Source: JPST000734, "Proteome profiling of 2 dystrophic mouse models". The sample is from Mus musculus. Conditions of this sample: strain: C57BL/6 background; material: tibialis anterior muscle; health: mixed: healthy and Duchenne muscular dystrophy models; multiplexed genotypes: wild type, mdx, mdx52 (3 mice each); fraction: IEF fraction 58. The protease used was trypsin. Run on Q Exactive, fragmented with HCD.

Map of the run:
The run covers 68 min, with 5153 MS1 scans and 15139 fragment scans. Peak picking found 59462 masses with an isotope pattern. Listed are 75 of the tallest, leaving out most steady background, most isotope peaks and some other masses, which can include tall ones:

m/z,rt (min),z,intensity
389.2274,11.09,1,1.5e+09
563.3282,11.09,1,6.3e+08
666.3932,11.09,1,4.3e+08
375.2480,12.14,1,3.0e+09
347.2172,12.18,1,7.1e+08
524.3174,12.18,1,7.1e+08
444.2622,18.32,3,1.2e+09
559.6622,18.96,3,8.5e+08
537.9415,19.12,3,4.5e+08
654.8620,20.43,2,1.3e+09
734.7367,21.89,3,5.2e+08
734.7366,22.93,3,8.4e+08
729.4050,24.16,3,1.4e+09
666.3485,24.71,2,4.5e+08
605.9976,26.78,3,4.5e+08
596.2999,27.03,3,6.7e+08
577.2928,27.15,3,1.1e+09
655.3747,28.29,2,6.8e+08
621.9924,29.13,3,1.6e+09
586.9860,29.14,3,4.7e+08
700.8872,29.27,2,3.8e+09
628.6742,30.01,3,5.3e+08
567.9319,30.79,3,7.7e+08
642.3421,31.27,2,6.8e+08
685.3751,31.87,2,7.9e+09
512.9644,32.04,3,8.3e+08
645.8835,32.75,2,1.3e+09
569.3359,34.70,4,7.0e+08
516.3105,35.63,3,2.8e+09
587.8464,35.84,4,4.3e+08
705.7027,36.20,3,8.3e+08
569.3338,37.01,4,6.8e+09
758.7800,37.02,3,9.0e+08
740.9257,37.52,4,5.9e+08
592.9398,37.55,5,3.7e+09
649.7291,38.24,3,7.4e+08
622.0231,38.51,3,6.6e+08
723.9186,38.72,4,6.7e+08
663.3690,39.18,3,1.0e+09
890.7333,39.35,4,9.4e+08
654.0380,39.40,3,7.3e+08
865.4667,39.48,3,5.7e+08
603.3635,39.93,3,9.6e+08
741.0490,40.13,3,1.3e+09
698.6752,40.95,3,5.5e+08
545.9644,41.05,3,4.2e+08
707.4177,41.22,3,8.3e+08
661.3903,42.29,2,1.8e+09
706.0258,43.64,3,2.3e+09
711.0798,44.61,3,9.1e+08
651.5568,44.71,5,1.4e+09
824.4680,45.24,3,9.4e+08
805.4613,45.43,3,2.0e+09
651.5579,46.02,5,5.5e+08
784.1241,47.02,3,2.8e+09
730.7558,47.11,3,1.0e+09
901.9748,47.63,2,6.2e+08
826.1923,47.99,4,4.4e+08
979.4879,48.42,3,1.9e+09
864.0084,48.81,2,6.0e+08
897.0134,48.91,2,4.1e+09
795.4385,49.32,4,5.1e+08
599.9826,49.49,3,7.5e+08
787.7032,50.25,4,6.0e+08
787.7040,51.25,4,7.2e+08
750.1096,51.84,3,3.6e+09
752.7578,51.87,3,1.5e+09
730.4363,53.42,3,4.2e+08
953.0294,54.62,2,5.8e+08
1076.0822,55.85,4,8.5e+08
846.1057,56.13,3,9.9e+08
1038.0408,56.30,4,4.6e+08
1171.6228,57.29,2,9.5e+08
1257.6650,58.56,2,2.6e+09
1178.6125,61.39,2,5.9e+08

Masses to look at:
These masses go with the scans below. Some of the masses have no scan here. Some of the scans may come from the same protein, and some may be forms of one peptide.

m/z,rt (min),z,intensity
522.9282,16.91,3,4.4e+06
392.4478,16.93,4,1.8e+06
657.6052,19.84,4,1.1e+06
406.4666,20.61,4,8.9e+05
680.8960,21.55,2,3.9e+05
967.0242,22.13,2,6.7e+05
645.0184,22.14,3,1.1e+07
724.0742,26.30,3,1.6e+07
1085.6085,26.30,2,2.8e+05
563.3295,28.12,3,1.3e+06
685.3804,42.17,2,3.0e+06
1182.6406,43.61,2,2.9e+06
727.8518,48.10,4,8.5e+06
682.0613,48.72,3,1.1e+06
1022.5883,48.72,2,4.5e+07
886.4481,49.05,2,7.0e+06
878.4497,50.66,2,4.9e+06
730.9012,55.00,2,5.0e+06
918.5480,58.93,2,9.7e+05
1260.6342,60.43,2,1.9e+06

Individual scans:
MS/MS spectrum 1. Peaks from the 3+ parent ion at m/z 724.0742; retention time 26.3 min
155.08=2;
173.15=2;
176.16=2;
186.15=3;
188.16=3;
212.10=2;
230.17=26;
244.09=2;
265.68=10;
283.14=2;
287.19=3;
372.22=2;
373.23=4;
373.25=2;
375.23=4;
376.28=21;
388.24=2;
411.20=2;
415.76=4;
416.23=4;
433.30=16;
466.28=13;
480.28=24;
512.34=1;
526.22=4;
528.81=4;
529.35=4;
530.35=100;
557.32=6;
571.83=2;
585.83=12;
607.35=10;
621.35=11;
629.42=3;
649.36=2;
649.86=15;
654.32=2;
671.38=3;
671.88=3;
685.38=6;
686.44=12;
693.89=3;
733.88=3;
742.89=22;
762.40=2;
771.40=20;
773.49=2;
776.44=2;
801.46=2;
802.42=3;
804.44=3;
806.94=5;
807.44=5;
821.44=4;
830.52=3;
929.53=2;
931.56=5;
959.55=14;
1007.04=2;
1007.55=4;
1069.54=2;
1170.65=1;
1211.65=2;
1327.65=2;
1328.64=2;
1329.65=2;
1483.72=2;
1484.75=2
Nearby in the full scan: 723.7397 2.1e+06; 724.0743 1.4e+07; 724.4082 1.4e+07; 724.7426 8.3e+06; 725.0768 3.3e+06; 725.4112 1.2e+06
Peptide call: [TMT6plex]-GEK[TMT6plex]GEPGGAGADGVPGK[TMT6plex] (confident, 99%)
Source protein: Collagen alpha-1(III) chain (Col3a1, P08121)
Ion assignments:
530.35,y3
230.17,tag ion
480.28,b5^2
742.89,b12^2
376.28,y1
771.40,b13^2
433.30,y2
649.86,b10^2
959.55,b5
686.44,y5
585.83,b8^2
621.35,b9^2
265.68,y3^2
557.32,b7^2
685.38,b11^2
931.56,a5
416.23,b2
528.81,b6^2
415.76,b4^2
287.19,b1
830.52,b4
629.42,y4
733.88,b12-H2O^2
212.10,int(PGG)
929.53,y8
801.46,y6
773.49,b3
155.08,int(PG)
1211.65,y12
762.40,b13-H2O^2
388.24,a2
283.14,int(PGGA)
244.09,int(GAD)
411.20,int(PGGAGA)
512.34,y3-H2O
1170.65,b8

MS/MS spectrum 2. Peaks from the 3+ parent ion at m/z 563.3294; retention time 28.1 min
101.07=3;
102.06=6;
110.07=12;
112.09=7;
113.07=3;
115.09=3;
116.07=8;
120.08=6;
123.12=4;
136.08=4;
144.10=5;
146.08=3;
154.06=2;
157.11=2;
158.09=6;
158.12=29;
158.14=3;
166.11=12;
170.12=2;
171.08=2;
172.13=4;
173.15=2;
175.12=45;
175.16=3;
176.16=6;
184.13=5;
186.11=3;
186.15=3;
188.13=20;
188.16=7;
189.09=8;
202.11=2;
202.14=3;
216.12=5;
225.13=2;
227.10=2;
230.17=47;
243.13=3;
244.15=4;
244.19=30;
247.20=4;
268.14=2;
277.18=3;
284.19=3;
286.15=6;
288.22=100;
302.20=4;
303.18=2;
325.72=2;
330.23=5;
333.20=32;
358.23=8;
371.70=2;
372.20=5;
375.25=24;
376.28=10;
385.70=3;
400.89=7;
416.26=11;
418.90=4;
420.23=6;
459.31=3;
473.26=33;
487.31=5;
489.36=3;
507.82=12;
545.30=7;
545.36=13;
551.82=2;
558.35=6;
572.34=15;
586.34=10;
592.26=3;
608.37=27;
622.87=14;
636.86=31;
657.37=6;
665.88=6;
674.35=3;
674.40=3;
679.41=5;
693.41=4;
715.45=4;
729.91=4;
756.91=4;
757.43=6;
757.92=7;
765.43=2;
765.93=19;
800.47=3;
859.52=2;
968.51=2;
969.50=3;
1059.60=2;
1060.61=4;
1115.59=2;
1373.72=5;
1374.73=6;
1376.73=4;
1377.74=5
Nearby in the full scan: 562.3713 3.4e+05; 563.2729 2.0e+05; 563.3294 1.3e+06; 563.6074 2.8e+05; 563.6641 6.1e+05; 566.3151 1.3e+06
Peptide call: [TMT6plex]-QDLAK[TMT6plex]EEIQR (confident, 99%)
Source protein: Nuclear pore complex protein Nup88 (Nup88, Q8CEC0)
Ion assignments:
230.17,tag ion
175.12,y1
473.26,b2
636.86,b7^2
608.37,y8^2
572.34,b6^2
507.82,b5^2
416.26,y3
586.34,b3
358.23,b1
112.09,imm(R-NH3)
545.30,y4
286.15,y2-NH3
102.06,imm(E)
158.09,y1-NH3
558.35,a3
757.43,b9^2
657.37,b4
665.88,y9^2
330.23,a1
693.41,b8^2
101.07,imm(Q)
674.35,y5
157.11,y1-H2O
551.82,y7^2
303.18,y2

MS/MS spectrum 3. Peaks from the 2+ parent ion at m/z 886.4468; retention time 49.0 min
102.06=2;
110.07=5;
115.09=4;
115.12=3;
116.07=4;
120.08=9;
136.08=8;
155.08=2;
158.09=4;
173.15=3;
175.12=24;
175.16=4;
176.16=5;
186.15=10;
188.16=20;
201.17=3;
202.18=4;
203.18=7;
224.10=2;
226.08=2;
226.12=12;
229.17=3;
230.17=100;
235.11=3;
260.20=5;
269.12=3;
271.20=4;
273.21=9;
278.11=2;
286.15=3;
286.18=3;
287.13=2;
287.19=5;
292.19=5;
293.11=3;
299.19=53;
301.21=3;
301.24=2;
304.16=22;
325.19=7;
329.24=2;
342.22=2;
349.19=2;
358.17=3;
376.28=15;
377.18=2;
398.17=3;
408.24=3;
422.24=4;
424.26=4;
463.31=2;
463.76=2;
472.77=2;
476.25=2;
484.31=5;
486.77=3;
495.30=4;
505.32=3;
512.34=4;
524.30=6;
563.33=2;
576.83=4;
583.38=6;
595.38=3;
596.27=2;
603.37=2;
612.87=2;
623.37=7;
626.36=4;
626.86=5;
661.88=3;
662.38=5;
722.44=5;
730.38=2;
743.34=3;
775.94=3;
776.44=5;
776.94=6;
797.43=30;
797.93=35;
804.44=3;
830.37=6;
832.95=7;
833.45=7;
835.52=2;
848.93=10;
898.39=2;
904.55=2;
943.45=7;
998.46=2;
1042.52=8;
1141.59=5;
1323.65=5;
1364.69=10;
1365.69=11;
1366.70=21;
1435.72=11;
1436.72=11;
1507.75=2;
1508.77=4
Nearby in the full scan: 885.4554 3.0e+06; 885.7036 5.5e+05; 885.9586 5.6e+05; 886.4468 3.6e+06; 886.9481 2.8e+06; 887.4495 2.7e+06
Peptide call: [TMT6plex]-C[Carbamidomethyl]P[Oxidation]QVVISFYEER (likely, 75%)
Source protein: Chromobox protein homolog 1 (Cbx1, P83917), if the peptide is right
Ion assignments:
230.17,tag ion
175.12,y1
304.16,y2
1365.69,y11-H2O+i
1364.69,y11-H2O
120.08,imm(F)
136.08,imm(Y)
1042.52,y8
943.45,y7
830.37,y6
1141.59,y9
158.09,y1-NH3
743.34,y5
286.15,y2-H2O
102.06,imm(E)
287.13,y2-NH3
730.38,b4
596.27,y4

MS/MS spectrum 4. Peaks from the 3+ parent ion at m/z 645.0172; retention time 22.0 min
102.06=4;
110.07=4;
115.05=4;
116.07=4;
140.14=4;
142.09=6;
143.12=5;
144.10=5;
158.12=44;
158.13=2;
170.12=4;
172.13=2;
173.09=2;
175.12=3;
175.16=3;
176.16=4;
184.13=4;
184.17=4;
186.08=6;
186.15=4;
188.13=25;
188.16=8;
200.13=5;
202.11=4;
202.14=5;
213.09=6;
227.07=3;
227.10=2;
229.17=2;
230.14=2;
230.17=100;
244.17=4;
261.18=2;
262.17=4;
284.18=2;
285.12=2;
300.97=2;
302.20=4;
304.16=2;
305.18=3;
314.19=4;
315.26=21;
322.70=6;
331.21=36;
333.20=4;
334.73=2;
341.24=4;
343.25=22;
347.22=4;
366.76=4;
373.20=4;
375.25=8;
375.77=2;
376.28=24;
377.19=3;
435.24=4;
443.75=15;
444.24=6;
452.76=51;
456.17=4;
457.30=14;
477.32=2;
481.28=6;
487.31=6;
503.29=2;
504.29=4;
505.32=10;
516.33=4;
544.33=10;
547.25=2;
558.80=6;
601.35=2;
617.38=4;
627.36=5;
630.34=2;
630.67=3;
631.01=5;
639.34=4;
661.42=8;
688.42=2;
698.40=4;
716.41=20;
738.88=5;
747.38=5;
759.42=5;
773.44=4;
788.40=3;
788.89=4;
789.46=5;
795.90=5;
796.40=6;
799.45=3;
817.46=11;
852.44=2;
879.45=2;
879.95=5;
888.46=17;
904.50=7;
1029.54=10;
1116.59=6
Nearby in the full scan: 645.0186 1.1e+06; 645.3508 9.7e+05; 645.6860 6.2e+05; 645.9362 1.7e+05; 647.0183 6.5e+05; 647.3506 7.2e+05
Peptide call: [TMT6plex]-INSTATPDQDREK[TMT6plex] (confident, 99%)
Source protein: STE20-like serine/threonine-protein kinase (Slk, O54988)
Ion assignments:
230.17,tag ion
452.76,y5^2
331.21,y3^2
376.28,y1
343.25,b1
315.26,a1
716.41,b5
443.75,y5-H2O^2
457.30,b2
817.46,b6
1029.54,b8
505.32,y2
544.33,b3
661.42,y3
904.50,y5
322.70,y3-NH3^2
487.31,y2-H2O
1116.59,y7
444.24,y5-NH3^2
213.09,int(PD)
558.80,y7^2
796.40,y12^2+i
738.88,y11^2
789.46,a6
795.90,y12^2
759.42,y4-NH3
627.36,b4-H2O
639.34,prec-NH3^3
102.06,imm(E)
698.40,b5-H2O
516.33,a3
456.17,int(PDQD)
799.45,b6-H2O
688.42,a5
173.09,int(TA)

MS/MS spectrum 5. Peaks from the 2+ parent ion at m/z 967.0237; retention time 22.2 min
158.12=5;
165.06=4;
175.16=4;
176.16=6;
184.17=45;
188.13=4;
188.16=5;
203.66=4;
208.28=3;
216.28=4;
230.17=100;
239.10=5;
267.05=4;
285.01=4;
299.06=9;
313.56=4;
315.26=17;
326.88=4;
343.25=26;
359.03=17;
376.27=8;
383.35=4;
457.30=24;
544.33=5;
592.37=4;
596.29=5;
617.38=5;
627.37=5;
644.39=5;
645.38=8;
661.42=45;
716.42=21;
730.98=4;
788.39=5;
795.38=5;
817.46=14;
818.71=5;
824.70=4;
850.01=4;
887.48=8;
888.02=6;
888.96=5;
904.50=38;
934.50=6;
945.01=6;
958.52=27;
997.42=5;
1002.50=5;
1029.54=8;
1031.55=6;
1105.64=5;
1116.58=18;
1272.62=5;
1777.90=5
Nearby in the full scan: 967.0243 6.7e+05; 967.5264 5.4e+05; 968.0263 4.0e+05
The same neutral mass as scan 4, in a different charge state and at about the same time. The peaks in common include that scan's b3, b5, b6, b8, y1, y3, y5 and y7.
Peptide call: [TMT6plex]-INSTATPDQDREK[TMT6plex] (confident, 99%)
Source protein: STE20-like serine/threonine-protein kinase (Slk, O54988)
Ion assignments:
230.17,tag ion
661.42,y3
904.50,y5
958.52,prec-NH3^2
343.25,b1
457.30,b2
716.42,b5
1116.58,y7
315.26,a1
817.46,b6
1029.54,b8
376.27,y1
645.38,b4
887.48,y5-NH3
627.37,b4-H2O
617.38,a4
1272.62,b10
544.33,b3
1002.50,y6-NH3
644.39,y3-NH3

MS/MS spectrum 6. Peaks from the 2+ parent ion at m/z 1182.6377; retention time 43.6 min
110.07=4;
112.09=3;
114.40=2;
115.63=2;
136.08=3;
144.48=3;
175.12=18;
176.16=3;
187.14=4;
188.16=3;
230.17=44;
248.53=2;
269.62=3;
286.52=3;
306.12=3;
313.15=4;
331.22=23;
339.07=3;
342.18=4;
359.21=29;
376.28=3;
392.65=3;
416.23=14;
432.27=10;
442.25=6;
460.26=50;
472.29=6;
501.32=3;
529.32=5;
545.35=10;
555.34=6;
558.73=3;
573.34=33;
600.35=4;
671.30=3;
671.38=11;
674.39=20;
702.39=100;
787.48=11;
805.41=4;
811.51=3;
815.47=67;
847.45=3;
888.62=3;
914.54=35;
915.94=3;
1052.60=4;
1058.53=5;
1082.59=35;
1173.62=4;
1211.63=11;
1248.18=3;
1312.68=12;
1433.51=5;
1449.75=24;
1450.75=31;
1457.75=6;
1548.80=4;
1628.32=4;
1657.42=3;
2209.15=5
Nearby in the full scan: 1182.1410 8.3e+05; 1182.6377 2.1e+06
Peptide call: [TMT6plex]-ETIELVHTEPTNVAQLPSR at M+1 (probable, 90%)
Source protein: Twinfilin-2 (Twf2, Q9Z0P5)
Ion assignments:
702.39,b4
815.47,b5
460.26,b2
230.17,tag ion
1082.59,y10
914.54,b6
573.34,b3
1450.75,y13+i
359.21,b1
1449.75,y13
331.22,a1
674.39,a4
175.12,y1
1312.68,y12
671.38,y6
1211.63,y11
787.48,a5
432.27,a2
545.35,a3
472.29,y4
442.25,b2-H2O
555.34,b3-H2O
313.15,int(PTN)
110.07,imm(H)
1548.80,y14
342.18,y3-NH3
600.35,y5
1173.62,prec-NH3^2
112.09,imm(R-NH3)

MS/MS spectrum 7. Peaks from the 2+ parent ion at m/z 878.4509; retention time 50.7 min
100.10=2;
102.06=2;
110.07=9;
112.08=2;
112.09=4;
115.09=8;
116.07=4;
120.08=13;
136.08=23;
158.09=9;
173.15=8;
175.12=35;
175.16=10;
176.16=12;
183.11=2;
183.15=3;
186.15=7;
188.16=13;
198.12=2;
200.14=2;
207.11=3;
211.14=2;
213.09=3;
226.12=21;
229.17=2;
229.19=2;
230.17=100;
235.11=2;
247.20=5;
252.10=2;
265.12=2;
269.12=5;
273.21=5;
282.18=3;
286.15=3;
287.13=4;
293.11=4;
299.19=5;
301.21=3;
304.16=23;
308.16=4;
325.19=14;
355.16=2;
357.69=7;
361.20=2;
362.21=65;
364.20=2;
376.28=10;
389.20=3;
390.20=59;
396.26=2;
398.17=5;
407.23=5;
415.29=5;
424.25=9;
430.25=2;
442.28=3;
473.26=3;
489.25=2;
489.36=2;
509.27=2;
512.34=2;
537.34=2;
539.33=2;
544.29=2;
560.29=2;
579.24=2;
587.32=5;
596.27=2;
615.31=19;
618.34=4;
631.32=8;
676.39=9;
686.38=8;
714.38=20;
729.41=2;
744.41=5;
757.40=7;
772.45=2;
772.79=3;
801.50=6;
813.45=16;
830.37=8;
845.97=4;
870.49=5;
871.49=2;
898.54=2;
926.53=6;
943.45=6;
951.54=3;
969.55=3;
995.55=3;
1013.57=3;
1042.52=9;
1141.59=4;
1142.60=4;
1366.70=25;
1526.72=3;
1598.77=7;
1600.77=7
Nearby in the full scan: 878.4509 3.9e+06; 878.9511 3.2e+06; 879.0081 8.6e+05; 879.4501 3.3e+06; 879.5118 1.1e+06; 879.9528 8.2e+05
Peptide call: [TMT6plex]-C[Carbamidomethyl]PQVVISFYEER (confident, 99%)
Source protein: Chromobox protein homolog 1 (Cbx1, P83917)
Ion assignments:
230.17,tag ion
362.21,a1
390.20,b1
175.12,y1
1366.70,y11
304.16,y2
136.08,imm(Y)
226.12,int(PQ)
714.38,b4
615.31,b3
813.45,b5
325.19,int(PQV)
120.08,imm(F)
158.09,y1-NH3
1042.52,y8
424.25,int(PQVV)
686.38,a4
830.37,y6
926.53,b6
943.45,y7
587.32,a3
398.17,int(SFY)
293.11,int(YE)
1142.60,y9+i
1141.59,y9
287.13,y2-NH3
112.09,imm(R-NH3)
1013.57,b7
995.55,b7-H2O
286.15,y2-H2O
207.11,int(SF-CO)
265.12,int(YE-CO)
235.11,int(SF)
537.34,int(PQVVI)
596.27,y4
198.12,int(PQ-CO)
898.54,a6
102.06,imm(E)
579.24,y4-NH3
Probable second peptide in the scan: [TMT6plex]-SGDAAIVEM[Oxidation]VPGK[TMT6plex]PM[Oxidation]C[Carbamidomethyl]VESFSQYPPLGR, 4+, precursor 878.94. Ions: y4 442.28, b3 489.25, y5 539.33, b4 560.29, b5 631.32, b6 744.41

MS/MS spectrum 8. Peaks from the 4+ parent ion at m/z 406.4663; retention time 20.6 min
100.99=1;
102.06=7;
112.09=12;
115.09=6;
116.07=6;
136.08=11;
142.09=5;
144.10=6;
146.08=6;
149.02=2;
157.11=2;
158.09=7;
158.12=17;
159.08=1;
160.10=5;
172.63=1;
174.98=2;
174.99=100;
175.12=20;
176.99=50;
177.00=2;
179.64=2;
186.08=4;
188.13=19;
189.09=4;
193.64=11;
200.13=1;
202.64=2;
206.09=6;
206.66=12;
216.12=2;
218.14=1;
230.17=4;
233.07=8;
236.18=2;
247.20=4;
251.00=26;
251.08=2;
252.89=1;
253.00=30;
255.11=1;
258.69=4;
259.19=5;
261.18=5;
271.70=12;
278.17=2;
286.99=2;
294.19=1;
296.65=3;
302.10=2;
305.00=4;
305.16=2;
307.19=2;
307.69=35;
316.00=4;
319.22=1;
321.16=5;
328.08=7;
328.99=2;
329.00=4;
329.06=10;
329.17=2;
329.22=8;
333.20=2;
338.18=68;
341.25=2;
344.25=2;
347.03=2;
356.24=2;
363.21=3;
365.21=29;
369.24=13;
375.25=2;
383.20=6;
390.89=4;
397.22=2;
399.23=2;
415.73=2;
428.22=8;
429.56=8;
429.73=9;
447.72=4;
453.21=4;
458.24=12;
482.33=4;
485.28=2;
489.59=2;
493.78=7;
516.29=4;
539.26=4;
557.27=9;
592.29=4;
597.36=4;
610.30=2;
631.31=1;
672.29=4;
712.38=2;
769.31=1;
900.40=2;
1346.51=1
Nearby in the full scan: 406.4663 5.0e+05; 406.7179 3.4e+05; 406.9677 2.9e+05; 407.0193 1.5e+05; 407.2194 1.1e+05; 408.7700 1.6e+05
Peptide call: [TMT6plex]-RLDDEGVRDYR (confident, 99%)
Source protein: UPF3 regulator of nonsense transcripts homolog B (yeast) (Upf3b, Q3ULL6)
Ion assignments:
338.18,y2
307.69,b3^2
365.21,b4^2
175.12,y1
458.24,b6^2
112.09,imm(R-NH3)
193.64,b1^2
136.08,imm(Y)
429.73,b5^2
428.22,int(GVRD)
158.09,y1-NH3
102.06,imm(E)
383.20,y6^2
321.16,y2-NH3
447.72,y7^2
592.29,y4-NH3
453.21,y3
230.17,tag ion
597.36,b3-NH3
482.33,b2-NH3
390.89,b8^3
296.65,y4-NH3^2
302.10,int(DEG)
305.16,y4^2
157.11,y1-H2O
712.38,b4-NH3

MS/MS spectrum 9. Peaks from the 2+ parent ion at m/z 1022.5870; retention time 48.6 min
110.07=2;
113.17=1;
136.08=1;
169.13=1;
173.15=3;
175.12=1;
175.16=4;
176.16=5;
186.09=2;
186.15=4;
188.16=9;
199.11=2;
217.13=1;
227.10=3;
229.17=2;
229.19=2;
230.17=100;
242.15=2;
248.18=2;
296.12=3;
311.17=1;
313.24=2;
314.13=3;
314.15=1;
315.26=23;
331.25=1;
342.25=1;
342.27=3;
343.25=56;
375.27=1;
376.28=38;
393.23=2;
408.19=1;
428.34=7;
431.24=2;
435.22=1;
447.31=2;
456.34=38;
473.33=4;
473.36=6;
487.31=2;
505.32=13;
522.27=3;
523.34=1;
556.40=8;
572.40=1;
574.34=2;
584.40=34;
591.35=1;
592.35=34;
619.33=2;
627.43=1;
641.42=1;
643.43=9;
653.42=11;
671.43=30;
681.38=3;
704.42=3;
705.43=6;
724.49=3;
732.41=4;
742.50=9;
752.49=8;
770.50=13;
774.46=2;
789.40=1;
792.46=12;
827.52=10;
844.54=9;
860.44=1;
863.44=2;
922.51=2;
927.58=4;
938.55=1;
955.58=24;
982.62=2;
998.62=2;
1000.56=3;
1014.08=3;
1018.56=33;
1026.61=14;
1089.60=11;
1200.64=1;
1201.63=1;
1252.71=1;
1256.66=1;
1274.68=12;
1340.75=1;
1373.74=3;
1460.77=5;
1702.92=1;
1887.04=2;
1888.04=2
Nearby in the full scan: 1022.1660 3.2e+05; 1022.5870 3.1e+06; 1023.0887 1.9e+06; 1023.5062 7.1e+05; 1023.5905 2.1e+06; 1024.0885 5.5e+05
Peptide call: [TMT6plex]-LLQSVGQAPESISEK[TMT6plex] (confident, 99%)
Source protein: NEDD8-activating enzyme E1 regulatory subunit (Nae1, Q8VBW6)
Ion assignments:
230.17,tag ion
343.25,b1
456.34,b2
376.28,y1
592.35,y3
584.40,b3
1018.56,y7
671.43,b4
955.58,b7
315.26,a1
1026.61,b8
505.32,y2
770.50,b5
1274.68,y10
792.46,y5
653.42,b4-H2O
1089.60,y8
827.52,b6
742.50,a5
643.43,a4
752.49,b5-H2O
556.40,a3
428.34,a2
705.43,y4
1460.77,y12
927.58,a7
1014.08,prec-NH3^2
227.10,int(PE)
296.12,int(PES-H2O)
1000.56,y7-H2O
1373.74,y11
314.13,int(PES)
574.34,y3-H2O
199.11,int(PE-CO)
242.15,int(LQ)
774.46,y5-H2O
487.31,y2-H2O
998.62,a8
186.09,int(GQ)
1201.63,y9-NH3+i
938.55,b7-NH3
1200.64,y9-NH3
1252.71,b10
1256.66,y10-H2O

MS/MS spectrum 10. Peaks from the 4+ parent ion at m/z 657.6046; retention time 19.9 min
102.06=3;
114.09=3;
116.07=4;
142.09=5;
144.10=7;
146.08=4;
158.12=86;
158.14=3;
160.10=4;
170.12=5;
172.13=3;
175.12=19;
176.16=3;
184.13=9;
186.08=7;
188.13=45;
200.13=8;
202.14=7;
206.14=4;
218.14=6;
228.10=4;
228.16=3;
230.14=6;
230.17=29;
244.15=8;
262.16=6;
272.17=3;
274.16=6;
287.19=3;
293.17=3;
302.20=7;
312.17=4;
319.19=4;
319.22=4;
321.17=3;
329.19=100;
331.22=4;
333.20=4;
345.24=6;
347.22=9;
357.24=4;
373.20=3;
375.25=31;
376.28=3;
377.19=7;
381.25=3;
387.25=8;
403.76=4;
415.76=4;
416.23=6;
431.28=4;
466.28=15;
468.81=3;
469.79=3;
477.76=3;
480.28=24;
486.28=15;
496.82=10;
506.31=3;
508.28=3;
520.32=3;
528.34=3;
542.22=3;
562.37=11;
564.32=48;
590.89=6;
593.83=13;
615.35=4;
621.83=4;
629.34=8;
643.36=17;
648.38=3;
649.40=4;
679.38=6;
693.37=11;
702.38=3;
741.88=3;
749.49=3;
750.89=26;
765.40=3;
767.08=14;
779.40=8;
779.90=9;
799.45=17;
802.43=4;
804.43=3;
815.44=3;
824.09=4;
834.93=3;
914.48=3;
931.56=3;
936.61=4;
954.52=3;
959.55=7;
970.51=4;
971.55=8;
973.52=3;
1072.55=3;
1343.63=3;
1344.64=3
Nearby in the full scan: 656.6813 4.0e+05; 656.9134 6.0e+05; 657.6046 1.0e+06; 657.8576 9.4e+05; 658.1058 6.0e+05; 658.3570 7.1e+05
Against scan 1, the neutral mass is about 457.19 Da heavier. The peaks in common include that scan's b1, b2, b4^2, b5 and b5^2.
Peptide call: [TMT6plex]-GEK[TMT6plex]GEP[Oxidation]GGAGADGVP[Oxidation]GK[TMT6plex]DGPR (likely, 70%)
Source protein: Collagen alpha-1(III) chain (Col3a1, P08121), if the peptide is right
Ion assignments:
329.19,y3
564.32,y9^2
230.17,tag ion
750.89,b12^2
480.28,b5^2
175.12,y1
643.36,int(P[Oxidation]GK[TMT6plex]D)
486.28,y7^2
767.08,b18^3
593.83,b8^2
693.37,b11^2
779.90,b13^2+i
779.40,b13^2
387.25,b3^2
971.55,y7
629.34,b9^2
959.55,b5
416.23,b2
415.76,b4^2
621.83,y10^2
228.10,int(P[Oxidation]GG)
312.17,y3-NH3
477.76,y7-NH3^2
741.88,b12-H2O^2
272.17,y2
834.93,y16^2
954.52,y7-NH3
931.56,a5
528.34,int(P[Oxidation]GK[TMT6plex])
102.06,imm(E)
287.19,b1

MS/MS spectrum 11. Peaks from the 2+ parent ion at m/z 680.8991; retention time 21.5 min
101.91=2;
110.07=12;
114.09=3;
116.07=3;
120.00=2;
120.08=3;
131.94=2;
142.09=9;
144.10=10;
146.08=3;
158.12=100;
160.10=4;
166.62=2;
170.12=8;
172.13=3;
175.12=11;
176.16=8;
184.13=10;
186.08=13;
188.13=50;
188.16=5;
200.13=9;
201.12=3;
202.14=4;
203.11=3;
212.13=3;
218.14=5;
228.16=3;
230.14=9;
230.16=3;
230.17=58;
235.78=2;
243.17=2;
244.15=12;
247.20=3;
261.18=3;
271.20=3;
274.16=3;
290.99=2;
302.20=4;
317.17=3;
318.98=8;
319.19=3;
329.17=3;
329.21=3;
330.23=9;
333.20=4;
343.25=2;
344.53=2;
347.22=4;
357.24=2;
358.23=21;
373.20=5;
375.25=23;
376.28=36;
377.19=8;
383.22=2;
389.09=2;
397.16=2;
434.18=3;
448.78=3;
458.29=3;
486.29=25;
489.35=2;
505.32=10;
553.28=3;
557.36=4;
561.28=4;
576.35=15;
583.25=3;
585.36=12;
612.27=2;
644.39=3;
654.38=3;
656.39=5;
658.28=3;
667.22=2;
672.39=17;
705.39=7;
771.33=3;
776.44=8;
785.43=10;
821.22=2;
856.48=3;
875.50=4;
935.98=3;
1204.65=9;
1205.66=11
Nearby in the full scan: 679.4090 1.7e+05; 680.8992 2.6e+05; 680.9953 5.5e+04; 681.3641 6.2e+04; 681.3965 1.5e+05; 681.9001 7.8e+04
Peptide call: [TMT6plex]-QQVAEAEK[TMT6plex] (probable, 90%)
Source protein: Surfeit locus protein 6 (Surf6, P70279)
Ion assignments:
230.17,tag ion
376.28,y1
486.29,b2
358.23,b1
672.39,prec-NH3^2
576.35,y3
585.36,b3
785.43,b5
505.32,y2
330.23,a1
776.44,y5
705.39,y4
656.39,b4
557.36,a3
875.50,y6
458.29,a2
856.48,b6

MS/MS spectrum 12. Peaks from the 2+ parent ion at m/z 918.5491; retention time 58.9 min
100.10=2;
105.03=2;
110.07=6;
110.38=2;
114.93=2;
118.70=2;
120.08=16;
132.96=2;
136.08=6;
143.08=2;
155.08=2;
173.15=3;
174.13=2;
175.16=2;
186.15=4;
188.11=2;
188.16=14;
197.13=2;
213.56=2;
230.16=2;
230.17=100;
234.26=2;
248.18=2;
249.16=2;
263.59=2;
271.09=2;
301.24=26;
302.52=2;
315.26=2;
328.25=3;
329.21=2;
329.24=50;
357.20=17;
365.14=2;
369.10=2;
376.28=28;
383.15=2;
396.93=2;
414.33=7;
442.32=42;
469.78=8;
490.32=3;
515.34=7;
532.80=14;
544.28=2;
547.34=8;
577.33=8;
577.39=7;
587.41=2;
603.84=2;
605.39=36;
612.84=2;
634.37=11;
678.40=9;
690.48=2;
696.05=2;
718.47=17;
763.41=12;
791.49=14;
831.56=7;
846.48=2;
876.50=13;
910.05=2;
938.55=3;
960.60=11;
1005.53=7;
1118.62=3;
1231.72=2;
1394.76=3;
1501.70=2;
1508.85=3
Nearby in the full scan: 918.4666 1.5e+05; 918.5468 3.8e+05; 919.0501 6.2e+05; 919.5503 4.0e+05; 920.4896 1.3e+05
Peptide call: [TMT6plex]-VLYLLELESGNK[TMT6plex] (confident, 99%)
Source protein: Small subunit processome component 20 homolog (Utp20, Q5XG71)
Ion assignments:
230.17,tag ion
329.24,b1
442.32,b2
605.39,b3
376.28,y1
301.24,a1
718.47,b4
876.50,y6
763.41,y5
634.37,y4
960.60,b6
547.34,y3
1005.53,y7
414.33,a2
577.39,a3
831.56,b5
136.08,imm(Y)
1118.62,y8
1394.76,y10
490.32,y2
1231.72,y9
690.48,a4

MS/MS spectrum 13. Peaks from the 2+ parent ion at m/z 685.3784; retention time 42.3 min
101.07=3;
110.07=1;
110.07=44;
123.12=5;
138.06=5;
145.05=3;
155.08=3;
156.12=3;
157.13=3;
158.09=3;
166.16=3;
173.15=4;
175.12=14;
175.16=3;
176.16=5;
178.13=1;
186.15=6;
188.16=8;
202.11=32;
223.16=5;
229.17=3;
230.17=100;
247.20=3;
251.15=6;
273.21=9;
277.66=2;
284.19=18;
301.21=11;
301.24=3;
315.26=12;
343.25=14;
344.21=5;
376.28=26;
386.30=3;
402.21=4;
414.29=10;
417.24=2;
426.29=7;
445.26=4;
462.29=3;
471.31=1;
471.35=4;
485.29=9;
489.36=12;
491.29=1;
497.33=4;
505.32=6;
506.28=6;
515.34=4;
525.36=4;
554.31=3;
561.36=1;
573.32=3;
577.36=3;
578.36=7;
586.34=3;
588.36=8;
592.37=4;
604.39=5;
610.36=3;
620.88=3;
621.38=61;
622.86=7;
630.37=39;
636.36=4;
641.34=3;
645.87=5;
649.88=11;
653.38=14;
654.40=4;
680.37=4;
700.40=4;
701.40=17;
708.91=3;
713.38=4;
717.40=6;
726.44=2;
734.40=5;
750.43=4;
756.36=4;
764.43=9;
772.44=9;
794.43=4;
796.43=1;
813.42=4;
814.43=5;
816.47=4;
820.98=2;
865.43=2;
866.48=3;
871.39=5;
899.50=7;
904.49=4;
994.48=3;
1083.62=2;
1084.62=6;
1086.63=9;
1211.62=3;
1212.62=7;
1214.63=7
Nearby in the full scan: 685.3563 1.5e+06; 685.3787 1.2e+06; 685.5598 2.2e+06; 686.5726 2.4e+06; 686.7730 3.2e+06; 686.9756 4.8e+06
Peptide call: [TMT6plex]-LM[Dioxidation]VEMEK[TMT6plex] (possible, 40%)
Source protein: Creatine kinase M-type (Ckm, P07310), if the peptide is right
Ion assignments:
230.17,tag ion
376.28,y1
343.25,b1
315.26,a1
506.28,b2
505.32,y2
734.40,b4
636.36,y3
577.36,a3
994.48,b6
865.43,b5

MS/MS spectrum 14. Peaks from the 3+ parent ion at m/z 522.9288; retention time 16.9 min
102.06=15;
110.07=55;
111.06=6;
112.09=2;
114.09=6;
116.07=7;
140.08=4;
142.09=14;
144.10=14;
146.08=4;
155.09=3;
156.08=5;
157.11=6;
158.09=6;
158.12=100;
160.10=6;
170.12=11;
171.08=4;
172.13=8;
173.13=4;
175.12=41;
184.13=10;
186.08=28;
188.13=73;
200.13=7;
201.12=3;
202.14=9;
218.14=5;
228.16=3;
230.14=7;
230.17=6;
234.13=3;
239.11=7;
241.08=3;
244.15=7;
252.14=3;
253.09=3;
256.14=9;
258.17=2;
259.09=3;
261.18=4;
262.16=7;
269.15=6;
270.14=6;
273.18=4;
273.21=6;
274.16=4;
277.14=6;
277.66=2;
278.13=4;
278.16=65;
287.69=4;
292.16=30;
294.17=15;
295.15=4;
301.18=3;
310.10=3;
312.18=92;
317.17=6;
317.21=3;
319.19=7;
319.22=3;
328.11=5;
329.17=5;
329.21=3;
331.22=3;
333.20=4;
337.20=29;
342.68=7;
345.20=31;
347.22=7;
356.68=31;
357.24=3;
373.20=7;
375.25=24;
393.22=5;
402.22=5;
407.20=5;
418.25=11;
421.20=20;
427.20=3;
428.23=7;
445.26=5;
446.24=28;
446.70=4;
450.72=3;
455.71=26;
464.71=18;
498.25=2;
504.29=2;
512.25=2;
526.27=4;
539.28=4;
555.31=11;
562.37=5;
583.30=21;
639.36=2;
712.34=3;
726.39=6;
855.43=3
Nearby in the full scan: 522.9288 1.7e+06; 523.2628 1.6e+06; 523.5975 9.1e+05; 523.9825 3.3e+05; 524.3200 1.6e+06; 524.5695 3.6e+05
Peptide call: [TMT6plex]-DTHEESLVDHR (confident, 99%)
Source protein: Protein prune homolog 2 (Prune2, Q52KR3)
Ion assignments:
312.18,y2
110.07,imm(H)
175.12,y1
345.20,b1
356.68,b4^2
292.16,b3^2
446.24,b2
455.71,b6-H2O^2
583.30,b3
421.20,b5^2
464.71,b6^2
294.17,y2-H2O
102.06,imm(E)
555.31,a3
418.25,a2
428.23,b2-H2O
158.09,y1-NH3
230.17,tag ion
157.11,y1-H2O
726.39,y6
295.15,y2-NH3
526.27,y4
855.43,y7
712.34,b4
427.20,y3
112.09,imm(R-NH3)
512.25,b7-H2O^2
639.36,y5

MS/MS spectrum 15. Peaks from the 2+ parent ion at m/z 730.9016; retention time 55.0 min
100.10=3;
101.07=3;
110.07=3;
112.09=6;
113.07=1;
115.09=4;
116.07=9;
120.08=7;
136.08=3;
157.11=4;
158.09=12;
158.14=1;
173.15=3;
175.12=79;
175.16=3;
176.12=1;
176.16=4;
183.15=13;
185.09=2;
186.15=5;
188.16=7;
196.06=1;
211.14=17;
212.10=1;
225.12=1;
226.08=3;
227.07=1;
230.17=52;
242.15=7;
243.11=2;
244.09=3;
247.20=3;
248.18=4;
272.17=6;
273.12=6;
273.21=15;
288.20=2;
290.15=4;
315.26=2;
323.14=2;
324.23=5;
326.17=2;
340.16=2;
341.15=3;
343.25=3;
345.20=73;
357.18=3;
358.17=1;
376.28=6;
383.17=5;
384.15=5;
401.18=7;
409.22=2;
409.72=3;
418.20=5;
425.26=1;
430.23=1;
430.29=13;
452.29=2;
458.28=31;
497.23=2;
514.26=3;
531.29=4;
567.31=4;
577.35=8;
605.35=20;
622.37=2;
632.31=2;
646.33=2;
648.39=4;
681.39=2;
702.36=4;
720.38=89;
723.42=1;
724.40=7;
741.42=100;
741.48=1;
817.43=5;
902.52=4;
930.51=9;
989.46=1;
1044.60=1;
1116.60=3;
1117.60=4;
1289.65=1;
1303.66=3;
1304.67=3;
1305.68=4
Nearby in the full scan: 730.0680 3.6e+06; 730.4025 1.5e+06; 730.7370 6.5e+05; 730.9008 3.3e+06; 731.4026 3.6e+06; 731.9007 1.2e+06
Peptide call: [TMT6plex]-DLFDPIIQDR (confident, 99%)
Source protein: Creatine kinase M-type (Ckm, P07310)
Ion assignments:
741.42,y6
720.38,b4
175.12,y1
345.20,b1
230.17,tag ion
458.28,b2
605.35,b3
211.14,int(PI)
430.29,a2
183.15,int(PI-CO)
158.09,y1-NH3
930.51,b6
577.35,a3
401.18,y3-NH3
242.15,int(IQ)
120.08,imm(F)
724.40,y6-NH3
112.09,imm(R-NH3)
273.12,y2-NH3
817.43,b5
324.23,int(PII)
418.20,y3
902.52,a6
1117.60,y9+i
702.36,b4-H2O
157.11,y1-H2O
531.29,y4
567.31,int(PIIQD)
290.15,y2
357.18,int(IQD)
1116.60,y9
244.09,int(QD)
514.26,y4-NH3
101.07,imm(Q)
452.29,int(PIIQ)
326.17,int(DPI)
723.42,y6-H2O

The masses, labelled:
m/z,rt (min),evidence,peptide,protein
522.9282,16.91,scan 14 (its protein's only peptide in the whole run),[TMT6plex]-DTHEESLVDHR,Prune2 (rests on one peptide)
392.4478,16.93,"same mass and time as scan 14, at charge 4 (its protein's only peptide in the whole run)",[TMT6plex]-DTHEESLVDHR,Prune2 (rests on one peptide)
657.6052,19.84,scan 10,[TMT6plex]-GEK[TMT6plex]GEP[Oxidation]GGAGADGVP[Oxidation]GK[TMT6plex]DGPR (uncertain),"Col3a1, if the peptide is right"
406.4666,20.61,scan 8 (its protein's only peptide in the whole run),[TMT6plex]-RLDDEGVRDYR,Upf3b (rests on one peptide)
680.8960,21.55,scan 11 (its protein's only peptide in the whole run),[TMT6plex]-QQVAEAEK[TMT6plex],Surf6 (rests on one peptide)
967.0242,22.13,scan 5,[TMT6plex]-INSTATPDQDREK[TMT6plex],Slk
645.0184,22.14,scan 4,[TMT6plex]-INSTATPDQDREK[TMT6plex],Slk
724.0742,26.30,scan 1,[TMT6plex]-GEK[TMT6plex]GEPGGAGADGVPGK[TMT6plex],Col3a1
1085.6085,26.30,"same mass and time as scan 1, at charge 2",[TMT6plex]-GEK[TMT6plex]GEPGGAGADGVPGK[TMT6plex],Col3a1
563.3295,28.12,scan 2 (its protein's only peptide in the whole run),[TMT6plex]-QDLAK[TMT6plex]EEIQR,Nup88 (rests on one peptide)
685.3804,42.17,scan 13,[TMT6plex]-LM[Dioxidation]VEMEK[TMT6plex] (only a guess),"Ckm, if the peptide is right"
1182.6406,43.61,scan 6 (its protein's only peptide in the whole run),[TMT6plex]-ETIELVHTEPTNVAQLPSR at M+1,Twf2 (rests on one peptide)
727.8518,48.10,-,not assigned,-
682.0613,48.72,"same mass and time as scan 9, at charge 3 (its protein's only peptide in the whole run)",[TMT6plex]-LLQSVGQAPESISEK[TMT6plex],Nae1 (rests on one peptide)
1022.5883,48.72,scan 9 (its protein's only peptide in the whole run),[TMT6plex]-LLQSVGQAPESISEK[TMT6plex],Nae1 (rests on one peptide)
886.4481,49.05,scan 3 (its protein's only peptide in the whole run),[TMT6plex]-C[Carbamidomethyl]P[Oxidation]QVVISFYEER (uncertain),"Cbx1, if the peptide is right (rests on one peptide)"
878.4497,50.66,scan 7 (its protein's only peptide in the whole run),[TMT6plex]-C[Carbamidomethyl]PQVVISFYEER,Cbx1 (rests on one peptide)
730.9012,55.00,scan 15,[TMT6plex]-DLFDPIIQDR,Ckm
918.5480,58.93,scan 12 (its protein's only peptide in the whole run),[TMT6plex]-VLYLLELESGNK[TMT6plex],Utp20 (rests on one peptide)
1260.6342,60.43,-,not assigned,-